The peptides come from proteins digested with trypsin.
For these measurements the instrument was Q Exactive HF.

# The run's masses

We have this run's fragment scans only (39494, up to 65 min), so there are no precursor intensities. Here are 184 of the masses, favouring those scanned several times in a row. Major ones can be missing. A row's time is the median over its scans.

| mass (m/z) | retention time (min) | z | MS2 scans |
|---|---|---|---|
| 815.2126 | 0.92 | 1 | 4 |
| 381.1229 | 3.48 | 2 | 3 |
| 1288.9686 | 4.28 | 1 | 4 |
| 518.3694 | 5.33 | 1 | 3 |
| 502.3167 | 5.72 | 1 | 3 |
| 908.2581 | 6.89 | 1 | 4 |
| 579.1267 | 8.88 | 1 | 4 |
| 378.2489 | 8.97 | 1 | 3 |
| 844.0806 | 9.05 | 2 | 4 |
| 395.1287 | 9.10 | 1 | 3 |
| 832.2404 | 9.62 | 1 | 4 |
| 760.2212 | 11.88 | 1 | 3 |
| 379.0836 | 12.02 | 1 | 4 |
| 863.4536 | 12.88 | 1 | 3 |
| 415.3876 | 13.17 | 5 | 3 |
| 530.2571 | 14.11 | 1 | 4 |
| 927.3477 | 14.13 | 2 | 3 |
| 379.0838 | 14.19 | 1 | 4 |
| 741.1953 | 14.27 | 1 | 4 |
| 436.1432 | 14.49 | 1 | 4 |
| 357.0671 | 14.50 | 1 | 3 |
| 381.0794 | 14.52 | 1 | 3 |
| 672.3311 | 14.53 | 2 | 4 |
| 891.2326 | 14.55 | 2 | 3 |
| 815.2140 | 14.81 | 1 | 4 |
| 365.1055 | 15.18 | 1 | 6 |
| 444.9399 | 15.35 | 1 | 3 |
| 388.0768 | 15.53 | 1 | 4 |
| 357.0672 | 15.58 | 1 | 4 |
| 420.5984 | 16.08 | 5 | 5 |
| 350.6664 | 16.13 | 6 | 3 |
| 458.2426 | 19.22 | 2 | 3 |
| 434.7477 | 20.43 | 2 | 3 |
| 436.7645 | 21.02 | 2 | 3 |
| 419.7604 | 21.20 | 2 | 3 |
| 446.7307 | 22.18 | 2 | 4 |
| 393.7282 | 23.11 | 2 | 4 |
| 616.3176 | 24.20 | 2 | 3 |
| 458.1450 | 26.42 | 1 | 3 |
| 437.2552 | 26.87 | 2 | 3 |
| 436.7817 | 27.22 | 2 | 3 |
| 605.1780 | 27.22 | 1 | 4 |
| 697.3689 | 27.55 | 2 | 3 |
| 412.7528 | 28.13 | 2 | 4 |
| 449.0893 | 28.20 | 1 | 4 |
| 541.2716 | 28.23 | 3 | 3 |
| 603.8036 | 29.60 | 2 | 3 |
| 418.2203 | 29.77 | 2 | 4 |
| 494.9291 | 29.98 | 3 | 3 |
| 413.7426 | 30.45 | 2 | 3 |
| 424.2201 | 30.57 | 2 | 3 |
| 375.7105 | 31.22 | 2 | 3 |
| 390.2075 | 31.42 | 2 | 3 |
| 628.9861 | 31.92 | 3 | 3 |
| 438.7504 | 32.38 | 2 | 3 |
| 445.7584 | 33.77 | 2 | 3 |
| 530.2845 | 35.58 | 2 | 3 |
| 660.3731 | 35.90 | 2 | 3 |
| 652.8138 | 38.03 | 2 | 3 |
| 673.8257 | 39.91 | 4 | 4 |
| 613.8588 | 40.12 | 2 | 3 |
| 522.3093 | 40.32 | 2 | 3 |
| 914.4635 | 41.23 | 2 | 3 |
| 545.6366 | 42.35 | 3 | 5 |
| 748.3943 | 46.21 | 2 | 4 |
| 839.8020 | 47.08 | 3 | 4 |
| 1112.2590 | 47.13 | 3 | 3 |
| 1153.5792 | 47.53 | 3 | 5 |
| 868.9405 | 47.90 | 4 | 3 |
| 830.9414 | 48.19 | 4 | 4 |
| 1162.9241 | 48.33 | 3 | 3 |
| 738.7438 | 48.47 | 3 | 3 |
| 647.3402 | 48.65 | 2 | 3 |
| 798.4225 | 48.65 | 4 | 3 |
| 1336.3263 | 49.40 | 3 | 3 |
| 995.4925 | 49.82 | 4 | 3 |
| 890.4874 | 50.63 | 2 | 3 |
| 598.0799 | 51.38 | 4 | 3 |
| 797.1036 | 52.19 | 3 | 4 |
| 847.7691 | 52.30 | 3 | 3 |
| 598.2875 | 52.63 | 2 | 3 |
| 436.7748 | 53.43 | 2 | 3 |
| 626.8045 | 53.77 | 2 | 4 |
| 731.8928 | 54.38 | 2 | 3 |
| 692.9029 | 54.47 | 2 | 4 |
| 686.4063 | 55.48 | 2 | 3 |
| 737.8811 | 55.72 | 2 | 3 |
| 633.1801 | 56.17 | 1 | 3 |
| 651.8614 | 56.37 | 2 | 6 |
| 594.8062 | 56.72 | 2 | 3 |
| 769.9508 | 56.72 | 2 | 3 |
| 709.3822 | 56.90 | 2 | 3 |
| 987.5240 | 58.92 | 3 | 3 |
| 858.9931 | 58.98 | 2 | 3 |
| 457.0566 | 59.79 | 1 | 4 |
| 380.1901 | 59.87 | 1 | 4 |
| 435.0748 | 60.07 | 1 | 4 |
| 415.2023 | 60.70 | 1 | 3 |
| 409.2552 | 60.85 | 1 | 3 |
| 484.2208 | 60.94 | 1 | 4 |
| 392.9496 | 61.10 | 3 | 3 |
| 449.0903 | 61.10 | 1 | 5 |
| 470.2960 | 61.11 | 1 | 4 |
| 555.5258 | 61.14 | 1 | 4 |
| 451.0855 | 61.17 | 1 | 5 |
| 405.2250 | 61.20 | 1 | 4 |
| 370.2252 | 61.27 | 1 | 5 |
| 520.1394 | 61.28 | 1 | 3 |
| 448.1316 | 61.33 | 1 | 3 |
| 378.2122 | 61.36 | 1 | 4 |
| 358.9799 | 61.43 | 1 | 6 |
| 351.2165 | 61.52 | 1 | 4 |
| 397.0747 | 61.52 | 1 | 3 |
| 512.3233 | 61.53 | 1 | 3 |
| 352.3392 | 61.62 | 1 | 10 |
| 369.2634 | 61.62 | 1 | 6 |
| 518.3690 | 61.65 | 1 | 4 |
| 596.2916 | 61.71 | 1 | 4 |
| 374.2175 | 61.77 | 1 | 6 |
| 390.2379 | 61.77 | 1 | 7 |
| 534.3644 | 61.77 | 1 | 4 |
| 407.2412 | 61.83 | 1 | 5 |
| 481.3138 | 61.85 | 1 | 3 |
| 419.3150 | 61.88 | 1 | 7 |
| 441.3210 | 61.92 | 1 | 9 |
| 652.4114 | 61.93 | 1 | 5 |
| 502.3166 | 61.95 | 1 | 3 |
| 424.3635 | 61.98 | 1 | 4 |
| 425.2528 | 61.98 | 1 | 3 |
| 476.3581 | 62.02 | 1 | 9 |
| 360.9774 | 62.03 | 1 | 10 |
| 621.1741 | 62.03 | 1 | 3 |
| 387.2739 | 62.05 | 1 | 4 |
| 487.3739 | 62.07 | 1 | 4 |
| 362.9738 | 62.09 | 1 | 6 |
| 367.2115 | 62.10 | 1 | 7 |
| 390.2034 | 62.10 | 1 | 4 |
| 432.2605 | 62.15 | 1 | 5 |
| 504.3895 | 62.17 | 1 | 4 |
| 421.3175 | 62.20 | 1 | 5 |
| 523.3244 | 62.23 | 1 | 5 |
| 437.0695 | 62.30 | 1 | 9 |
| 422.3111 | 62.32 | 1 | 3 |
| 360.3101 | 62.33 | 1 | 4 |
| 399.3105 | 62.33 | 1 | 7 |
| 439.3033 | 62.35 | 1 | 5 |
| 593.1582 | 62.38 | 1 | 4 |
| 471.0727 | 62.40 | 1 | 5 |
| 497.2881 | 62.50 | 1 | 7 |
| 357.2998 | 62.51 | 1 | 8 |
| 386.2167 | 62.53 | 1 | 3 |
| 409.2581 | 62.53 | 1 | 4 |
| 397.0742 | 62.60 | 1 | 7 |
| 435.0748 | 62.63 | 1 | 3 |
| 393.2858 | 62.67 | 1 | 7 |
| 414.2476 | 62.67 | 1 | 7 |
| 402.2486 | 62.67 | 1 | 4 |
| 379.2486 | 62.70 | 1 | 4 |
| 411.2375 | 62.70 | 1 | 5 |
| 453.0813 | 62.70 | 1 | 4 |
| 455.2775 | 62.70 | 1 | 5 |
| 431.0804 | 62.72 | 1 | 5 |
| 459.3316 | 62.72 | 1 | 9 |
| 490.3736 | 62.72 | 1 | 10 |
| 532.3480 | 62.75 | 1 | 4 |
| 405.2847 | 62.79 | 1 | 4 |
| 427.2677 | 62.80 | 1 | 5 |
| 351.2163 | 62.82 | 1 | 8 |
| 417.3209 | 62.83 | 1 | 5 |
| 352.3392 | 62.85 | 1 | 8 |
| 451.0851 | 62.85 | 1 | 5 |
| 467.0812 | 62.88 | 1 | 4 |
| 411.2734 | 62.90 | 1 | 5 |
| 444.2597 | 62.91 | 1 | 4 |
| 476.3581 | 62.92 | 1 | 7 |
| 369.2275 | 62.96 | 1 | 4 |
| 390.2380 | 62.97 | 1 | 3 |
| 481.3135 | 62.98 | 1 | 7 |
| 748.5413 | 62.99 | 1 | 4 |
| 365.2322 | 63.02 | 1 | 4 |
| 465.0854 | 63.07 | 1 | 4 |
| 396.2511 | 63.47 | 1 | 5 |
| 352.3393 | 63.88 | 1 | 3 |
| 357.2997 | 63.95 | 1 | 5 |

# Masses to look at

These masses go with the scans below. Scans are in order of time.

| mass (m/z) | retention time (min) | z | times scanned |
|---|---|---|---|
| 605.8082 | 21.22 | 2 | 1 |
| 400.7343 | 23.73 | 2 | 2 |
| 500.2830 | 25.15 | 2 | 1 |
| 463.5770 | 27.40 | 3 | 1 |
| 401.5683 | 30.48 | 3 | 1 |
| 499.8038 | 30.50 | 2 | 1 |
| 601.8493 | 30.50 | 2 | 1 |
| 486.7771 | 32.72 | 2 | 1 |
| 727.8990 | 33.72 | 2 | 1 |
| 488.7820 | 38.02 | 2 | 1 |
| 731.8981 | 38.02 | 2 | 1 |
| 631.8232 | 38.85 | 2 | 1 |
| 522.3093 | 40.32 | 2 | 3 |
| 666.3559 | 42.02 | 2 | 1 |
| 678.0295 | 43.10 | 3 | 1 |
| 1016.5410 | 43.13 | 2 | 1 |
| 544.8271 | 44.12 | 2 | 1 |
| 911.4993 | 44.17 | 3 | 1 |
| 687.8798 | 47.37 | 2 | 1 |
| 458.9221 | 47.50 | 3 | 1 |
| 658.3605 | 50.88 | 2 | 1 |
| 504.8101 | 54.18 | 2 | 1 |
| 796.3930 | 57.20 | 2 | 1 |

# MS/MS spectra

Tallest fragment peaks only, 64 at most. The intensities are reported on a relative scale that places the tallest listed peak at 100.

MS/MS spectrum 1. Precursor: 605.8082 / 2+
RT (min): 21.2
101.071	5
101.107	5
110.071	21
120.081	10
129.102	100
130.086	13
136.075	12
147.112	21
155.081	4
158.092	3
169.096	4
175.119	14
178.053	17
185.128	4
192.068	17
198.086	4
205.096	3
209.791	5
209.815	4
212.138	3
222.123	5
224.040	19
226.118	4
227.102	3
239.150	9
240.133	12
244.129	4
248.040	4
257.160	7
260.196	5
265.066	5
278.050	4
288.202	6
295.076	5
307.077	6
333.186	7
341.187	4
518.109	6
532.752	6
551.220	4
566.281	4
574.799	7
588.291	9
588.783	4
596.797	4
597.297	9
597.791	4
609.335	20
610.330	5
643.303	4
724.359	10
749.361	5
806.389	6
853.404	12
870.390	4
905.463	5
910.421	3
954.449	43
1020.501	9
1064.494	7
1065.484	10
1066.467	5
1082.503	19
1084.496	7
Matched peaks: y1 +R = 175.119; y3 +TG = 333.186; y5 +YI = 609.335; y6 +D = 724.359; y7 +E = 853.404; y8 +T = 954.449; y9 +Q = 1082.503; b2 +KQ = 257.160; y1-NH3 = 158.092; y9-H2O = 1064.494; y9-NH3 = 1065.484; y9-H2O 2+ = 532.752; b2-H2O = 239.150; b2-NH3 = 240.133; a1 = 101.107; prec-H2O 2+ = 596.797; prec-NH3 2+ = 597.297; immonium Q = 101.071; immonium Y = 136.075
First choice: KQTEDYITGR (confidence 0.99)

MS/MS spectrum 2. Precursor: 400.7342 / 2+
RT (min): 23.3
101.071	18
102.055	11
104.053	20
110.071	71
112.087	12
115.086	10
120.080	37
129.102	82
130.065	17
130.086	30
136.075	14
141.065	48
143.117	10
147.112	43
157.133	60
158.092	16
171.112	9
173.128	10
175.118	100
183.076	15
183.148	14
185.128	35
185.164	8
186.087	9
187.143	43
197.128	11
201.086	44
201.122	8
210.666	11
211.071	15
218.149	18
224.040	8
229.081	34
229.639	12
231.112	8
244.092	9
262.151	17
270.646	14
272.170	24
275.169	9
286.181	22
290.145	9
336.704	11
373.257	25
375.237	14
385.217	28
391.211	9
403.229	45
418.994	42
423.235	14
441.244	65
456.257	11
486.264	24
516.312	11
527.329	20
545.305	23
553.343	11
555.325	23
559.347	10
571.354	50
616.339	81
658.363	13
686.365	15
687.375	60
Matched peaks: y1 +R = 175.118; y3 +VV = 373.257; y5 +GD = 545.305; y6 +A = 616.339; y7 +A = 687.375; b2 +LA = 185.128; y1-NH3 = 158.092; a2 = 157.133; AGD internal = 244.092; immonium R-NH3 = 112.087
First choice: LAAGDVVR (confidence 0.90)

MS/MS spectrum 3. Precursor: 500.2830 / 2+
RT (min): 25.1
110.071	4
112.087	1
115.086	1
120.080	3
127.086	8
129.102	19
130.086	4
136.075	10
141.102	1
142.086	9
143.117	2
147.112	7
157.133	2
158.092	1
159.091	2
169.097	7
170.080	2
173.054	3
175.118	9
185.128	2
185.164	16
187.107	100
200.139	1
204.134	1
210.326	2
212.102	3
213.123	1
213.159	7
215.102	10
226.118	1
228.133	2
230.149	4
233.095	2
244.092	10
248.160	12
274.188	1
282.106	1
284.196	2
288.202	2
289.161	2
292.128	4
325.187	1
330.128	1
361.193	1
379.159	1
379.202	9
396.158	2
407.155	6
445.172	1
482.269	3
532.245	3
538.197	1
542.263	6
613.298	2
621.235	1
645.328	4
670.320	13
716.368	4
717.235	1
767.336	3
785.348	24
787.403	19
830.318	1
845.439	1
Matched peaks: y1 +R = 175.118; y2 +N = 289.161; y4 +NE = 532.245; y5 +L = 645.328; y6 +A = 716.368; y7 +A = 787.403; b2 +VI = 213.159; b3 +A = 284.196; y1-NH3 = 158.092; a2 = 185.164; immonium R-NH3 = 112.087
First choice: VIAALNENR (confidence 0.99)
Looks chimeric with: DVDGAYMTK (2+), giving y1 = 147.112; b2 = 215.102; y2 = 248.160; b3 = 330.128; y3 = 379.202; y4 = 542.263; y5 = 613.298; y6 = 670.320; y7 = 785.348

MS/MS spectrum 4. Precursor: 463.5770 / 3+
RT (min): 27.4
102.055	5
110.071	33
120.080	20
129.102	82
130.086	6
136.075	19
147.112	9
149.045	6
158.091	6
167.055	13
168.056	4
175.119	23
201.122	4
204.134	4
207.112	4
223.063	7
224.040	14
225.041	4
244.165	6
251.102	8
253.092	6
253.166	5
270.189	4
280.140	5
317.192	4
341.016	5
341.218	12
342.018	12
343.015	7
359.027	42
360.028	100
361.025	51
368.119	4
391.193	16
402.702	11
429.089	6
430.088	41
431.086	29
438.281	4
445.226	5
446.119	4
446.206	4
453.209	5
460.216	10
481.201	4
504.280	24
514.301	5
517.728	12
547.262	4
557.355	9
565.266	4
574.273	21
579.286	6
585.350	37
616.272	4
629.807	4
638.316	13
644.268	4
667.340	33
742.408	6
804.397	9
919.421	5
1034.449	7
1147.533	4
Matched peaks: y1 +R = 175.119; y3 +SE = 391.193; y4 +I = 504.280; y5 +Y = 667.340; y6 +H = 804.397; y6 2+ = 402.702; y7 +D = 919.421; y7 2+ = 460.216; y8 +D = 1034.449; y8 2+ = 517.728; y9 +L = 1147.533; y9 2+ = 574.273; y10 2+ +K = 638.316; y1-NH3 = 158.091; y9-H2O 2+ = 565.266; y10-NH3 2+ = 629.807; DDH internal = 368.119; LDDH internal = 481.201; immonium E = 102.055; immonium H = 110.071; immonium Y = 136.075
First choice: IKLDDHYISER (confidence 0.99)

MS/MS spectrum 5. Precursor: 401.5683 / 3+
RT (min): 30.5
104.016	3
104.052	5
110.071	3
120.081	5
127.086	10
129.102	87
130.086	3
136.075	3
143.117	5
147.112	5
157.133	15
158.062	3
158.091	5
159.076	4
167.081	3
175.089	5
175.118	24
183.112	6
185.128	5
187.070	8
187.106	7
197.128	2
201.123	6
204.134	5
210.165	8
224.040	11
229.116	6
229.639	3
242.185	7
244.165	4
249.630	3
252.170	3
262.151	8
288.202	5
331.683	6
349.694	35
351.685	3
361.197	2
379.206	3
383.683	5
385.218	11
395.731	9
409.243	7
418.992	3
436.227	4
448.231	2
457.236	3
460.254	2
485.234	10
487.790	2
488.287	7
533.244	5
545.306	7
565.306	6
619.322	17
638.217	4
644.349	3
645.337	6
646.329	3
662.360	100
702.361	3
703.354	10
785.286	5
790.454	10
Matched peaks: y1 +R = 175.118; y2 +I = 288.202; y5 +YGG = 565.306; y6 +P = 662.360; y6 2+ = 331.683; y7 +K = 790.454; y7 2+ = 395.731; y9 2+ +AL = 487.790; y10 2+ +D = 545.306; b2 +ID = 229.116; y1-NH3 = 158.091; y4-NH3 = 385.218; y6-NH3 = 645.337; a2 = 201.123; immonium Y = 136.075
First choice: IDALKPYGGIR (confidence 0.99)

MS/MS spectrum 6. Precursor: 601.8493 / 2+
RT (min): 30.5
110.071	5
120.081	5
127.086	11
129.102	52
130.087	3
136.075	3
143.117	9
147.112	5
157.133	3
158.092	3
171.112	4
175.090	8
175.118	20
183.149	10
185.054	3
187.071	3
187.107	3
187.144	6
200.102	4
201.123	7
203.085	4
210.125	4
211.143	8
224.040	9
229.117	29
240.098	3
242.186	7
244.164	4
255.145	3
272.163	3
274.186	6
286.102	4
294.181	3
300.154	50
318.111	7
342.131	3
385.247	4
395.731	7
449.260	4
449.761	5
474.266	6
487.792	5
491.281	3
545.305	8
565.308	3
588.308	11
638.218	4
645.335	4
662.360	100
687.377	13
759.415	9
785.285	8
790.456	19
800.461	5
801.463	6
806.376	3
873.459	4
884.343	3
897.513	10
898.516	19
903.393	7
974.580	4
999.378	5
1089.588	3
The same neutral mass as scan 5, in a different charge state and at about the same time. Recurring here: scan 5's b2, y1, y5, y6, y7, y7 2+, y9 2+ and y10 2+.
Matched peaks: y1 +R = 175.118; y5 = 565.308; y6 +P = 662.360; y7 +K = 790.456; y7 2+ = 395.731; y9 +AL = 974.580; y9 2+ = 487.792; y10 2+ +D = 545.305; b2 +ID = 229.117; b3 +A = 300.154; y1-NH3 = 158.092; y6-NH3 = 645.335; a2 = 201.123; a3 = 272.163; GI-CO internal = 143.117; GI internal = 171.112; DA internal = 187.071; LK internal = 242.186; immonium Y = 136.075
First choice: IDALKPYGGIR (confidence 0.99)
Looks chimeric with: DSTPLVNAEVR (2+), giving y2 = 274.186; y4 = 474.266; y5 = 588.308; y6 = 687.377; y7 = 800.461; y8 = 897.513

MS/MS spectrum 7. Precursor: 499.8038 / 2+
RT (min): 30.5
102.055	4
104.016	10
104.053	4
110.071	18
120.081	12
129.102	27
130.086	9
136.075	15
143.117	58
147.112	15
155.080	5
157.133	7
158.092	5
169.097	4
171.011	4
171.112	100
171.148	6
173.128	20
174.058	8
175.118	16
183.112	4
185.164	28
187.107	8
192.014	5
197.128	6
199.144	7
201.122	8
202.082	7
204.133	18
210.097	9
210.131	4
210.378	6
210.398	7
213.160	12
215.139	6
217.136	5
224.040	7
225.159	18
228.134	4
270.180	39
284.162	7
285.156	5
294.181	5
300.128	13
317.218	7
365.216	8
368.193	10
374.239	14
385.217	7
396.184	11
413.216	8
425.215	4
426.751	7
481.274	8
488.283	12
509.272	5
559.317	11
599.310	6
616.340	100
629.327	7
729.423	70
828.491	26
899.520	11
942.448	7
Matched peaks: y1 +K = 147.112; y2 +G = 204.133; y3 +I = 317.218; y4 +G = 374.239; y5 +N = 488.283; y6 +A = 559.317; y7 +G = 616.340; y8 +L = 729.423; y8 2+ = 365.216; y9 +V = 828.491; y10 +A = 899.520; b2 +VA = 171.112; b3 +V = 270.180; y1-H2O = 129.102; y1-NH3 = 130.086; y2-NH3 = 187.107; y7-NH3 = 599.310; a2 = 143.117; VL-CO internal = 185.164; VL internal = 213.160; GIG internal = 228.134; NGI internal = 285.156; GANG internal = 300.128
First choice: VAVLGANGIGK (confidence 0.99)

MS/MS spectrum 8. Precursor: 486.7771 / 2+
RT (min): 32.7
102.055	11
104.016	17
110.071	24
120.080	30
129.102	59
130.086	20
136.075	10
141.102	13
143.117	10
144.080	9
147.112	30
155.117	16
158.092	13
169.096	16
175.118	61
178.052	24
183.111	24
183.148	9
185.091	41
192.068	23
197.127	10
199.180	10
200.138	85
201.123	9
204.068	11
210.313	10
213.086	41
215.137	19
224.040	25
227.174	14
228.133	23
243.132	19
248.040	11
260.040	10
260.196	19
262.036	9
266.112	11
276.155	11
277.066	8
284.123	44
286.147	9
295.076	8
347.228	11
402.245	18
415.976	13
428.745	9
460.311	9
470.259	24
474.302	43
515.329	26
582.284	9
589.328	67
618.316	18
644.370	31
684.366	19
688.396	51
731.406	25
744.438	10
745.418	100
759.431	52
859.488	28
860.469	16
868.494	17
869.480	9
Matched peaks: y1 +R = 175.118; y3 +VQ = 402.245; y4 +L = 515.329; y5 +E = 644.370; y6 +T = 745.418; b2 +NL = 228.133; y1-NH3 = 158.092; y2-NH3 = 286.147; a2 = 200.138; ELVQ internal = 470.259; immonium E = 102.055
First choice: NLTELVQR (confidence 0.98)

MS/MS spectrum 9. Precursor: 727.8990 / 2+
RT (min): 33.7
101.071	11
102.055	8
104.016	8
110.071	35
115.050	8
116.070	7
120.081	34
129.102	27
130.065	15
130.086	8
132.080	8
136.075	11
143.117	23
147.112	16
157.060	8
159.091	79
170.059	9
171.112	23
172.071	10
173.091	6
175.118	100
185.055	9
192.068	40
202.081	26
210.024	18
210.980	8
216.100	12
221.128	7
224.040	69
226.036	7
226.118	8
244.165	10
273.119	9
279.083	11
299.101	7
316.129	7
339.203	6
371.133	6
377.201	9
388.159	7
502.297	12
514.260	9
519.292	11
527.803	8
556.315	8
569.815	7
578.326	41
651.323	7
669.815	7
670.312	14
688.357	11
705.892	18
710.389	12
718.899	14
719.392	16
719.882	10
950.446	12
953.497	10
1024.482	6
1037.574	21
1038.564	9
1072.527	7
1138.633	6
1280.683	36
Matched peaks: y1 +R = 175.118; y4 +VLD = 502.297; y6 +GE = 688.357; y9 2+ +PLR = 527.803; y10 2+ +T = 578.326; b2 +GL = 171.112; b9 = 953.497; b12 +VLD = 1280.683; y2-NH3 = 273.119; y9-NH3 = 1037.574; y9-NH3 2+ = 519.292; y10-NH3 2+ = 569.815; a2 = 143.117; prec-H2O 2+ = 718.899; prec-NH3 2+ = 719.392; immonium E = 102.055
First choice: GLETPLRGEVLDR (confidence 0.99)

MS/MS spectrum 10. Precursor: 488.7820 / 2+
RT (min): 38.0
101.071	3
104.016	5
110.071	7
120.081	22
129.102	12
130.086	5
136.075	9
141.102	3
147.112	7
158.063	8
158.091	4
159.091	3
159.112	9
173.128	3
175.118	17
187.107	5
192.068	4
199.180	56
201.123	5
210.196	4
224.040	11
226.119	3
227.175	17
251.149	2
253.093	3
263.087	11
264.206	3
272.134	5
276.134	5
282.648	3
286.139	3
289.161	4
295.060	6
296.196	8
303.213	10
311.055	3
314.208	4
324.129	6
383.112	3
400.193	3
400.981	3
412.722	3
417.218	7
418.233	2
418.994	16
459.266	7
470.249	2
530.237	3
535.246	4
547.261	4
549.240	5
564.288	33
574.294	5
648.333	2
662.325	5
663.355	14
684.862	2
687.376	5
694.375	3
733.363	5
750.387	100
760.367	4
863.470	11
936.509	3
Matched peaks: y1 +R = 175.118; y2 +N = 289.161; y3 +Q = 417.218; y4 +F = 564.288; y4 2+ = 282.648; y5 +V = 663.355; y6 +S = 750.387; y7 +L = 863.470; b2 +LL = 227.175; b3 +S = 314.208; y1-NH3 = 158.091; y2-NH3 = 272.134; y3-NH3 = 400.193; y4-NH3 = 547.261; y6-NH3 = 733.363; b3-H2O = 296.196; a2 = 199.180; SV-CO internal = 159.112; LS-CO internal = 173.128; SV internal = 187.107; LS internal = 201.123; FQ internal = 276.134; immonium Q = 101.071; immonium F = 120.081
First choice: LLSVFQNR (confidence 0.99)

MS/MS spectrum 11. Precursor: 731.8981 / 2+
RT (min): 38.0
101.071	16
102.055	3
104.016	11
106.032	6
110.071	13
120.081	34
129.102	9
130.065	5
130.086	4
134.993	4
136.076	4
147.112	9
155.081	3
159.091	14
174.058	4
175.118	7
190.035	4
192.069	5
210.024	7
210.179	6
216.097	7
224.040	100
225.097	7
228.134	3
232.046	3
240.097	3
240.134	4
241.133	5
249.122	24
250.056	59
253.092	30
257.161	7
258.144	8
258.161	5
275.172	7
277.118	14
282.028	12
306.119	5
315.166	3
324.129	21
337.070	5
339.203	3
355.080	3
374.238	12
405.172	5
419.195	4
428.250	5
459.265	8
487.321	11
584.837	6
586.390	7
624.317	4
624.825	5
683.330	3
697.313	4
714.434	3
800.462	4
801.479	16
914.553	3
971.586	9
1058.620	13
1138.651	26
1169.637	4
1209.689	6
Matched peaks: y1 +K = 147.112; y2 +Q = 275.172; y3 +V = 374.238; y4 +L = 487.321; y5 +V = 586.390; y7 +SQ = 801.479; y9 +GL = 971.586; y10 +S = 1058.620; b2 +FE = 277.118; b3 +Q = 405.172; y1-H2O = 129.102; y1-NH3 = 130.086; y2-H2O = 257.161; y2-NH3 = 258.144; y11-H2O 2+ = 584.837; a2 = 249.122; SQV internal = 315.166; LSQV internal = 428.250; immonium Q = 101.071; immonium E = 102.055; immonium F = 120.081
First choice: FEQSGLSQVLVQK (confidence 0.99)

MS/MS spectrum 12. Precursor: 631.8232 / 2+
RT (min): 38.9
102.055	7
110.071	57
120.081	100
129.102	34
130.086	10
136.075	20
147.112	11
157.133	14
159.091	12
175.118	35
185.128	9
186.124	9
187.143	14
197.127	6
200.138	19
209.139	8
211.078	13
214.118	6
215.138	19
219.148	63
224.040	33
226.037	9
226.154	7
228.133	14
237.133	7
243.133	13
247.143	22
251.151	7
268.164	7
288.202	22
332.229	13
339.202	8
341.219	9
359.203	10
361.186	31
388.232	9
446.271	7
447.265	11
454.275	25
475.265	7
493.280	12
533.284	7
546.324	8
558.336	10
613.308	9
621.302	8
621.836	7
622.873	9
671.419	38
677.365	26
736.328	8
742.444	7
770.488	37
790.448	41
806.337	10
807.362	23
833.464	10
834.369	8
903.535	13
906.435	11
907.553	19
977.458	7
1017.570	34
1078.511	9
Matched peaks: y1 +R = 175.118; y2 +I = 288.202; y5 +MSD = 621.302; y6 +D = 736.328; y7 +A = 807.362; y8 +V = 906.435; y9 +A = 977.458; y10 +T = 1078.511; b2 +AL = 185.128; b3-H2O = 268.164; b4-H2O = 339.202; a2 = 157.133
First choice: ALTAVADMSDIR (confidence 0.90)
Looks chimeric with: FVNILMVDGKK (2+), giving y1 = 147.112; b2 = 247.143; y3 = 332.229; b3 = 361.186; y5 = 546.324; y6 = 677.365; y7 = 790.448; y8 = 903.535; y9 = 1017.570

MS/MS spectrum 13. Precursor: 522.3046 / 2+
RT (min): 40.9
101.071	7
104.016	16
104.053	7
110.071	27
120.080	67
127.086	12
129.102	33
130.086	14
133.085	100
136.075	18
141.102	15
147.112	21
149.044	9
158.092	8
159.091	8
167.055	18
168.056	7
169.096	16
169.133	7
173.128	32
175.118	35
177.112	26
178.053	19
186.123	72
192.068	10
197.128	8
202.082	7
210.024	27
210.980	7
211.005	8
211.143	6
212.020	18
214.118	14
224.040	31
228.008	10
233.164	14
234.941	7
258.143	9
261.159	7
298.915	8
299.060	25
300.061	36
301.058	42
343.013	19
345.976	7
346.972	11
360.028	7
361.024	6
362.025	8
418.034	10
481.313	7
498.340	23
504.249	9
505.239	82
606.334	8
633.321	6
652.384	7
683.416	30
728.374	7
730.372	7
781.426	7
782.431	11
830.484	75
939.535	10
Matched peaks: y1 +R = 175.118; y4 +PLL = 498.340; y6 +GQ = 683.416; y7 +F = 830.484; b2 +NV = 214.118; y1-NH3 = 158.092; y4-NH3 = 481.313; a2 = 186.123; immonium Q = 101.071; immonium F = 120.080
First choice: NVFGQPLLR (confidence 0.95)

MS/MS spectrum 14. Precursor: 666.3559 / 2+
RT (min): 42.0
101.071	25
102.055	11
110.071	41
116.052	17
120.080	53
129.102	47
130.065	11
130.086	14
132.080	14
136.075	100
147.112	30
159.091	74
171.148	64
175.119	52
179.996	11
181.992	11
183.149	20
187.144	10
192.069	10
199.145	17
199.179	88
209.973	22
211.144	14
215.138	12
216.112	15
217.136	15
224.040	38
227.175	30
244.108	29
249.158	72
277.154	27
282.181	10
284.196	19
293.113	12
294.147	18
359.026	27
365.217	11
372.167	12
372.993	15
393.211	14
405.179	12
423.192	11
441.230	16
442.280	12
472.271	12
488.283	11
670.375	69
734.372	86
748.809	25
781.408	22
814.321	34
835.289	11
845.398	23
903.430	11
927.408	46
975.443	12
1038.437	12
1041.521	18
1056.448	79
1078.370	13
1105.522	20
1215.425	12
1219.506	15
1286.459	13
Matched peaks: y1 +K = 147.112; y2 +M(+15.99) = 294.147; y3 +E = 423.192; y6 +PTI = 734.372; y9 +GWQ = 1105.522; b2 +LL = 227.175; b3 +G = 284.196; y1-H2O = 129.102; y1-NH3 = 130.086; y3-H2O = 405.179; y6-CH4SO = 670.375; y7-NH3 = 845.398; a2 = 199.179; GWQ internal = 372.167; PTIE internal = 441.230; immonium Q = 101.071; immonium E = 102.055; immonium W = 159.091
First choice: LLGWQPTIEM(+15.99)K (confidence 0.99)

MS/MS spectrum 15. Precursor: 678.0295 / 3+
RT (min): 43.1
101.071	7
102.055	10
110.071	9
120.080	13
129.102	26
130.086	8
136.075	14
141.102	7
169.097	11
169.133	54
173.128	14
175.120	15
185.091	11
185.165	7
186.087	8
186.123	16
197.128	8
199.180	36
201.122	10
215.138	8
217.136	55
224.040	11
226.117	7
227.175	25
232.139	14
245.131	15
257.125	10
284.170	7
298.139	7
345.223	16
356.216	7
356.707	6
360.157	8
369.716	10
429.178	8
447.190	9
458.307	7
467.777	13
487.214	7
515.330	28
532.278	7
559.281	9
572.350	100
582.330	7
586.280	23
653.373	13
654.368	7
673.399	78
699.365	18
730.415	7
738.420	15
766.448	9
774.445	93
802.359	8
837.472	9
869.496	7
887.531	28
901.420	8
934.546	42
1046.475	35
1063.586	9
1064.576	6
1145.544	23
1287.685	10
Matched peaks: y1 +R = 175.120; y2 +G = 232.139; y3 +I = 345.223; y4 +L = 458.307; y5 +G = 515.330; y6 +G = 572.350; y7 +T = 673.399; y8 +T = 774.445; y9 +L = 887.531; y13 = 1287.685; b2 +LM = 245.131; b3 +D = 360.157; b4 +S = 447.190; b10 = 1046.475; b11 +V = 1145.544; b4-H2O = 429.178; a2 = 217.136; SI-CO internal = 173.128; GK internal = 186.123; LT-H2O internal = 197.128; LI-CO internal = 199.180; SI internal = 201.122; LT internal = 215.138; LI internal = 227.175; immonium E = 102.055
First choice: LMDSIGKGDEVLTTGGLIGR (confidence 0.50) or LMDSIGKGDEVLTTGGLLGR (confidence 0.50)
These differ only by I and L, which have the same mass.

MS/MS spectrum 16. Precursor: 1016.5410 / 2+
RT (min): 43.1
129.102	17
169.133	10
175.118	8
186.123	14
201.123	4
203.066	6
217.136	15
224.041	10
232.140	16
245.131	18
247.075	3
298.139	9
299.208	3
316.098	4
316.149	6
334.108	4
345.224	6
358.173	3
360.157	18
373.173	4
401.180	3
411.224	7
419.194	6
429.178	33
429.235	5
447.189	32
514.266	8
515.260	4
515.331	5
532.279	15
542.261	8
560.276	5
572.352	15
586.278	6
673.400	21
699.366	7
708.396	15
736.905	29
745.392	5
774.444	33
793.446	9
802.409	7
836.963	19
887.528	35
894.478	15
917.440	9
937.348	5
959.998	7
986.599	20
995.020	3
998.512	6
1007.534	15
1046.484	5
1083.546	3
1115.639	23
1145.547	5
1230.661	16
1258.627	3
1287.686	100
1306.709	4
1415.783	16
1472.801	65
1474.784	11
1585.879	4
Matched peaks: y1 +R = 175.118; y2 +G = 232.140; y3 +I = 345.224; y5 +GL = 515.331; y6 +G = 572.352; y7 +T = 673.400; y8 +T = 774.444; y9 +L = 887.528; y10 +V = 986.599; y11 +E = 1115.639; y12 +D = 1230.661; y13 +G = 1287.686; y14 +K = 1415.783; y14 2+ = 708.396; y15 +G = 1472.801; y15 2+ = 736.905; y16 +I = 1585.879; y16 2+ = 793.446; y17 2+ +S = 836.963; y18 2+ +D = 894.478; y19 2+ +M = 959.998; b2 +LM = 245.131; b3 +D = 360.157; b4 +S = 447.189; b5 +I = 560.276; b7 +GK = 745.392; b8 +G = 802.409; b9 +D = 917.440; b10 +E = 1046.484; b11 +V = 1145.547; b12 +L = 1258.627; b4-H2O = 429.178; b5-H2O = 542.261; a2 = 217.136; a4 = 419.194; a5 = 532.279; prec-H2O 2+ = 1007.534; GK internal = 186.123; SI internal = 201.123; DS internal = 203.066; MD internal = 247.075; DSI-H2O internal = 298.139; IGK internal = 299.208; MDS-H2O internal = 316.098; DSI internal = 316.149; MDS internal = 334.108; GKGD internal = 358.173; DSIG internal = 373.173
First choice: LMDSIGKGDEVLTTGGLIGR (confidence 0.50) or LMDSIGKGDEVLTTGGLLGR (confidence 0.50)
These differ only by I and L, which have the same mass.

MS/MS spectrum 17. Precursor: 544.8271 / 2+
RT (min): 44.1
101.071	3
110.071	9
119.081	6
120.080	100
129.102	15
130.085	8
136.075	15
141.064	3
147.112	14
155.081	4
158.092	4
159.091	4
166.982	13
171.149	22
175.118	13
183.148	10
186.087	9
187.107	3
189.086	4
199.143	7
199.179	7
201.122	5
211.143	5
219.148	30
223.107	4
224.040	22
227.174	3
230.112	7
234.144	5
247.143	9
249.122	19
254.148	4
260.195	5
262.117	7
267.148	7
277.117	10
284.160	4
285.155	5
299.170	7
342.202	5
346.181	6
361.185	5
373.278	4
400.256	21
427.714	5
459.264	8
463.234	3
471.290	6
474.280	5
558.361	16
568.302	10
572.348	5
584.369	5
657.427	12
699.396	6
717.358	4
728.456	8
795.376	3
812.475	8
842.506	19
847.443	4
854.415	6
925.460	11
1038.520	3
Matched peaks: y1 +K = 147.112; y2 +L = 260.195; y3 +L = 373.278; y5 +GQ = 558.361; y6 +V = 657.427; y7 +A = 728.456; y8 +N = 842.506; b2 +VF = 247.143; b3 +N = 361.185; y1-H2O = 129.102; y1-NH3 = 130.085; a2 = 219.148; NAV internal = 285.155; GQL internal = 299.170; immonium Q = 101.071; immonium F = 120.080
First choice: VFNAVGQLLK (confidence 0.99)

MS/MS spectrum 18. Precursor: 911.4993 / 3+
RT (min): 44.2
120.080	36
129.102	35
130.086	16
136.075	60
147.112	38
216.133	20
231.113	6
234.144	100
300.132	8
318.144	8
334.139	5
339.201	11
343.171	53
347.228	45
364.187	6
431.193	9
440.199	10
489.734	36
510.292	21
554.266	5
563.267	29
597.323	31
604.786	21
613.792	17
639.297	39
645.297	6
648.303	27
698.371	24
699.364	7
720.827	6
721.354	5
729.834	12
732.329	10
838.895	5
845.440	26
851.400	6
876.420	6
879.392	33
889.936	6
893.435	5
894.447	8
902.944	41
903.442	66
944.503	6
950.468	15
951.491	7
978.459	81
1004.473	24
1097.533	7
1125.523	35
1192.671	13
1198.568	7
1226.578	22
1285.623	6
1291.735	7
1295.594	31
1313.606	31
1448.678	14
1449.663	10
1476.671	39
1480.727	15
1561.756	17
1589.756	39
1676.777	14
Matched peaks: y1 +K = 147.112; y12 = 1192.671; y13 +V = 1291.735; b8 = 876.420; b9 +Q = 1004.473; y1-H2O = 129.102; y1-NH3 = 130.086; immonium F = 120.080
First choice: FRDAVASEQPLQVVGAINANHALLAK (confidence 0.60) or something else (confidence 0.40)
Looks chimeric with: RADGSGTSFVFTSYLSK (2+), giving y2 = 234.144; b3 = 343.171; y3 = 347.228; y4 = 510.292; y5 = 597.323; y6 = 698.371; y7 = 845.440; b9 = 879.392; y8 = 944.503; b10 = 978.459; b11 = 1125.523; b12 = 1226.578; b13 = 1313.606; b14 = 1476.671; y14 = 1480.727; b15 = 1589.756; b16 = 1676.777

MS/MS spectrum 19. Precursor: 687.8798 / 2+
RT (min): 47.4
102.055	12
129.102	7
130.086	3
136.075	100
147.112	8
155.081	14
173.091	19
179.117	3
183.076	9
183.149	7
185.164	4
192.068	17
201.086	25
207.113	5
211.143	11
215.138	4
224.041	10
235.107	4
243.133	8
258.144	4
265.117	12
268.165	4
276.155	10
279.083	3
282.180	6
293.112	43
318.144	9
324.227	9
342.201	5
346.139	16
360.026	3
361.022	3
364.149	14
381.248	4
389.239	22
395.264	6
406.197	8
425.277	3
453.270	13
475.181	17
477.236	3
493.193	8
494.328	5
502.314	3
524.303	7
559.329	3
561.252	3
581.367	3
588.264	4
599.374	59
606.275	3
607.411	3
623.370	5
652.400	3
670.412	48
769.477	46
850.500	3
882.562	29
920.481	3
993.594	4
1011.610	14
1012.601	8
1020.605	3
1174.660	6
Matched peaks: y1 +K = 147.112; y2 +E = 276.155; y3 +L = 389.239; y5 +PI = 599.374; y6 +A = 670.412; y7 +V = 769.477; y8 +L = 882.562; y9 +E = 1011.610; y10 +Y = 1174.660; b2 +EA = 201.086; b3 +Y = 364.149; b4 +E = 493.193; b5 +L = 606.275; y1-H2O = 129.102; y1-NH3 = 130.086; y2-H2O = 258.144; y5-H2O = 581.367; y6-H2O = 652.400; y9-H2O = 993.594; b2-H2O = 183.076; b3-H2O = 346.139; b4-H2O = 475.181; b5-H2O = 588.264; a1 = 102.055; a2 = 173.091; PI-CO internal = 183.149; AY-CO internal = 207.113; PI internal = 211.143; EL-CO internal = 215.138; AY internal = 235.107; EL internal = 243.133; YE-CO internal = 265.117; VAP internal = 268.165; API internal = 282.180; YE internal = 293.112; PIL internal = 324.227; ELV internal = 342.201; LVAP internal = 381.248; APIL internal = 395.264; YEL internal = 406.197; PILE internal = 453.270; AYEL internal = 477.236; immonium Y = 136.075
First choice: EAYELVAPILEK (confidence 0.99)

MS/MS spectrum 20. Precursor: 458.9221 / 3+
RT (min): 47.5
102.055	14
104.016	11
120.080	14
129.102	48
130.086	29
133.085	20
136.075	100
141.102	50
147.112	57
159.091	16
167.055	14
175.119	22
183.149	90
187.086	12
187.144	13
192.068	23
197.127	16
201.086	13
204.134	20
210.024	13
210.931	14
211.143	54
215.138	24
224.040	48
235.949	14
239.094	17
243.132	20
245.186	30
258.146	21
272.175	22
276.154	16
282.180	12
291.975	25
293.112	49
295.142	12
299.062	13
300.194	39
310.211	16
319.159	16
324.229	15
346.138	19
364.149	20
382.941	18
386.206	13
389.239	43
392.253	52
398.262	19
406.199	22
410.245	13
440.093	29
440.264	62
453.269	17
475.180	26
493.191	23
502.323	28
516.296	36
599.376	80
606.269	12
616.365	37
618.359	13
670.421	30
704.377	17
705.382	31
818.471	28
The same neutral mass as scan 19, in a different charge state and at about the same time. Recurring here: scan 19's b2, b3, b4, b5, y1, y2, y3 and y5.
Matched peaks: y1 +K = 147.112; y2 +E = 276.154; y3 +L = 389.239; y4 +I = 502.323; y5 +P = 599.376; y5 2+ = 300.194; b2 +EA = 201.086; b3 +Y = 364.149; b4 +E = 493.191; b5 +L = 606.269; y1-H2O = 129.102; y1-NH3 = 130.086; y2-H2O = 258.146; b3-H2O = 346.138; b4-H2O = 475.180; a1 = 102.055; API internal = 282.180; PIL internal = 324.229; YEL internal = 406.199; PILE internal = 453.269; immonium Y = 136.075
First choice: EAYELVAPILEK (confidence 0.99)

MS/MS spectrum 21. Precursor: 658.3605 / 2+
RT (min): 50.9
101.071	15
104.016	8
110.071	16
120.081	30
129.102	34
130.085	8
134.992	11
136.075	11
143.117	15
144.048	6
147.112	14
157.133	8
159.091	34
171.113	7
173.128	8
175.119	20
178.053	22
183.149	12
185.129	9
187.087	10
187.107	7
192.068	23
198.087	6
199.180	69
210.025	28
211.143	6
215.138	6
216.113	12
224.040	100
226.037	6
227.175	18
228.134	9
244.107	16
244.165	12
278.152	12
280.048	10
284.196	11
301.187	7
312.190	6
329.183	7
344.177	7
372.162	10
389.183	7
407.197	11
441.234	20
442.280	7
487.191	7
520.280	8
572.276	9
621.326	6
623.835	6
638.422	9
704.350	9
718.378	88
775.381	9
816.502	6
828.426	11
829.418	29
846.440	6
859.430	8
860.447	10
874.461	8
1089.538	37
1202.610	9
Against scan 14, the neutral mass is about 15.99 Da lighter. Recurring here: that scan's b2, b3 and y1. Moved by the same mass: scan 14's y2 to 278.152, y3 to 407.197, y6 to 718.378, y9 to 1089.538.
Matched peaks: y1 +K = 147.112; y2 +M = 278.152; y3 +E = 407.197; y4 +I = 520.280; y5 +T = 621.326; y6 +P = 718.378; y7 +Q = 846.440; y9 +GW = 1089.538; b2 +LL = 227.175; b3 +G = 284.196; y1-H2O = 129.102; y1-NH3 = 130.085; y3-H2O = 389.183; y7-H2O = 828.426; y7-NH3 = 829.418; a2 = 199.180; PTI internal = 312.190; PTIE internal = 441.234; PTIEM internal = 572.276; immonium Q = 101.071; immonium W = 159.091
First choice: LLGWQPTIEMK (confidence 0.99)

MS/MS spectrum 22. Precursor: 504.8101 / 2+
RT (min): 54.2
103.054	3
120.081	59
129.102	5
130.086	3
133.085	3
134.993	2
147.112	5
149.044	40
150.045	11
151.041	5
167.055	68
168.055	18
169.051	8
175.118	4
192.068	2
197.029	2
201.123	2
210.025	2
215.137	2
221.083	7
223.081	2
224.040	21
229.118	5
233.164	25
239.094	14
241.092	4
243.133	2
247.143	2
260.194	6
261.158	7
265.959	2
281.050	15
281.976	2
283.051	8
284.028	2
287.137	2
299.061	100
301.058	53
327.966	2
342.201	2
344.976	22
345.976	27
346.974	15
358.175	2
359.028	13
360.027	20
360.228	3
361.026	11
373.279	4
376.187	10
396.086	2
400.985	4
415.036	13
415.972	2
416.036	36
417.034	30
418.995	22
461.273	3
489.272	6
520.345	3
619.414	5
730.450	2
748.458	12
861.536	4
Matched peaks: y1 +K = 147.112; y2 +L = 260.194; y3 +I = 373.279; y4 +F = 520.345; y5 +V = 619.414; y6 +E = 748.458; y7 +L = 861.536; b2 +FL = 261.158; b4 +EV = 489.272; y1-H2O = 129.102; y1-NH3 = 130.086; y6-H2O = 730.450; a2 = 233.164; a4 = 461.273; immonium F = 120.081
First choice: FLEVFILK (confidence 0.99)

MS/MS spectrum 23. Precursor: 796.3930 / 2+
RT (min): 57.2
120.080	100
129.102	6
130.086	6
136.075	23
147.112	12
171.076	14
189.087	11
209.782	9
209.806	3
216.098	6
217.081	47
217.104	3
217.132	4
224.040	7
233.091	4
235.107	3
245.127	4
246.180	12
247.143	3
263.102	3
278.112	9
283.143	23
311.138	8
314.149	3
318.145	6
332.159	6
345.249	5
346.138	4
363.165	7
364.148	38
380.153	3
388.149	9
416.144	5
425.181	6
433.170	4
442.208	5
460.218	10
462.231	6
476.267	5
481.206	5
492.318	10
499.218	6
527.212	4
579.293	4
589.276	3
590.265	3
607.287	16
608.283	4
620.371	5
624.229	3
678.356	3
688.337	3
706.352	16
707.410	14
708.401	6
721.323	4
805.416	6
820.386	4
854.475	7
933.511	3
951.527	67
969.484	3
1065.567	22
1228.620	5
Matched peaks: y1 +K = 147.112; y2 +V = 246.180; y3 +V = 345.249; y4 +F = 492.318; y5 +Q = 620.371; y6 +S = 707.410; y7 +F = 854.475; y8 +P = 951.527; y8 2+ = 476.267; y9 +N = 1065.567; b2 +TD = 217.081; b3 +F = 364.148; b4 +Y = 527.212; y1-H2O = 129.102; y1-NH3 = 130.086; y8-H2O = 933.511; b3-H2O = 346.138; b5-NH3 = 624.229; a2 = 189.087; a4 = 499.218; SQ internal = 216.098; PF-CO internal = 217.132; FS internal = 235.107; PF internal = 245.127; FV internal = 247.143; DF internal = 263.102; YN internal = 278.112; FY-CO internal = 283.143; FY internal = 311.138; PFS-H2O internal = 314.149; PFS internal = 332.159; FSQ internal = 363.165; FYN internal = 425.181; PFSQ internal = 460.218; SQFV internal = 462.231; PFSQF internal = 607.287; PFSQFV internal = 706.352; immonium F = 120.080; immonium Y = 136.075
First choice: TDFYNPFSQFVVK (confidence 0.99)

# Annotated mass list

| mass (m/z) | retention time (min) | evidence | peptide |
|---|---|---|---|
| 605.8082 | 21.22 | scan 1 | KQTEDYITGR |
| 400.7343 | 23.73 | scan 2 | LAAGDVVR |
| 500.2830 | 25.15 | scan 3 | VIAALNENR |
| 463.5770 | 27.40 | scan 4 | IKLDDHYISER |
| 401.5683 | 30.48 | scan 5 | IDALKPYGGIR |
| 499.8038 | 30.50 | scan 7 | VAVLGANGIGK |
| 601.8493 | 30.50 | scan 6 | IDALKPYGGIR |
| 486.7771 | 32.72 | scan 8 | NLTELVQR |
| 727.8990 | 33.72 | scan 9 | GLETPLRGEVLDR |
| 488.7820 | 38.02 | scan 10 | LLSVFQNR |
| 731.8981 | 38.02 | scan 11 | FEQSGLSQVLVQK |
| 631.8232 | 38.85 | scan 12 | ALTAVADMSDIR |
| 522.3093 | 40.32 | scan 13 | NVFGQPLLR |
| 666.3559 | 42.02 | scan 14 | LLGWQPTIEM(+15.99)K |
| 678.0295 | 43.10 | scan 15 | LMDSIGKGDEVLTTGGLIGR (I or L uncertain) |
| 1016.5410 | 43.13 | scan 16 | LMDSIGKGDEVLTTGGLIGR (I or L uncertain) |
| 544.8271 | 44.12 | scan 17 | VFNAVGQLLK |
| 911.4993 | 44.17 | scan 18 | FRDAVASEQPLQVVGAINANHALLAK (uncertain) |
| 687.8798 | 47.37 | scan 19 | EAYELVAPILEK |
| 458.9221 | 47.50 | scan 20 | EAYELVAPILEK |
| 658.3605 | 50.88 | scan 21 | LLGWQPTIEMK |
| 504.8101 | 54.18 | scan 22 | FLEVFILK |
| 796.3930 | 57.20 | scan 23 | TDFYNPFSQFVVK |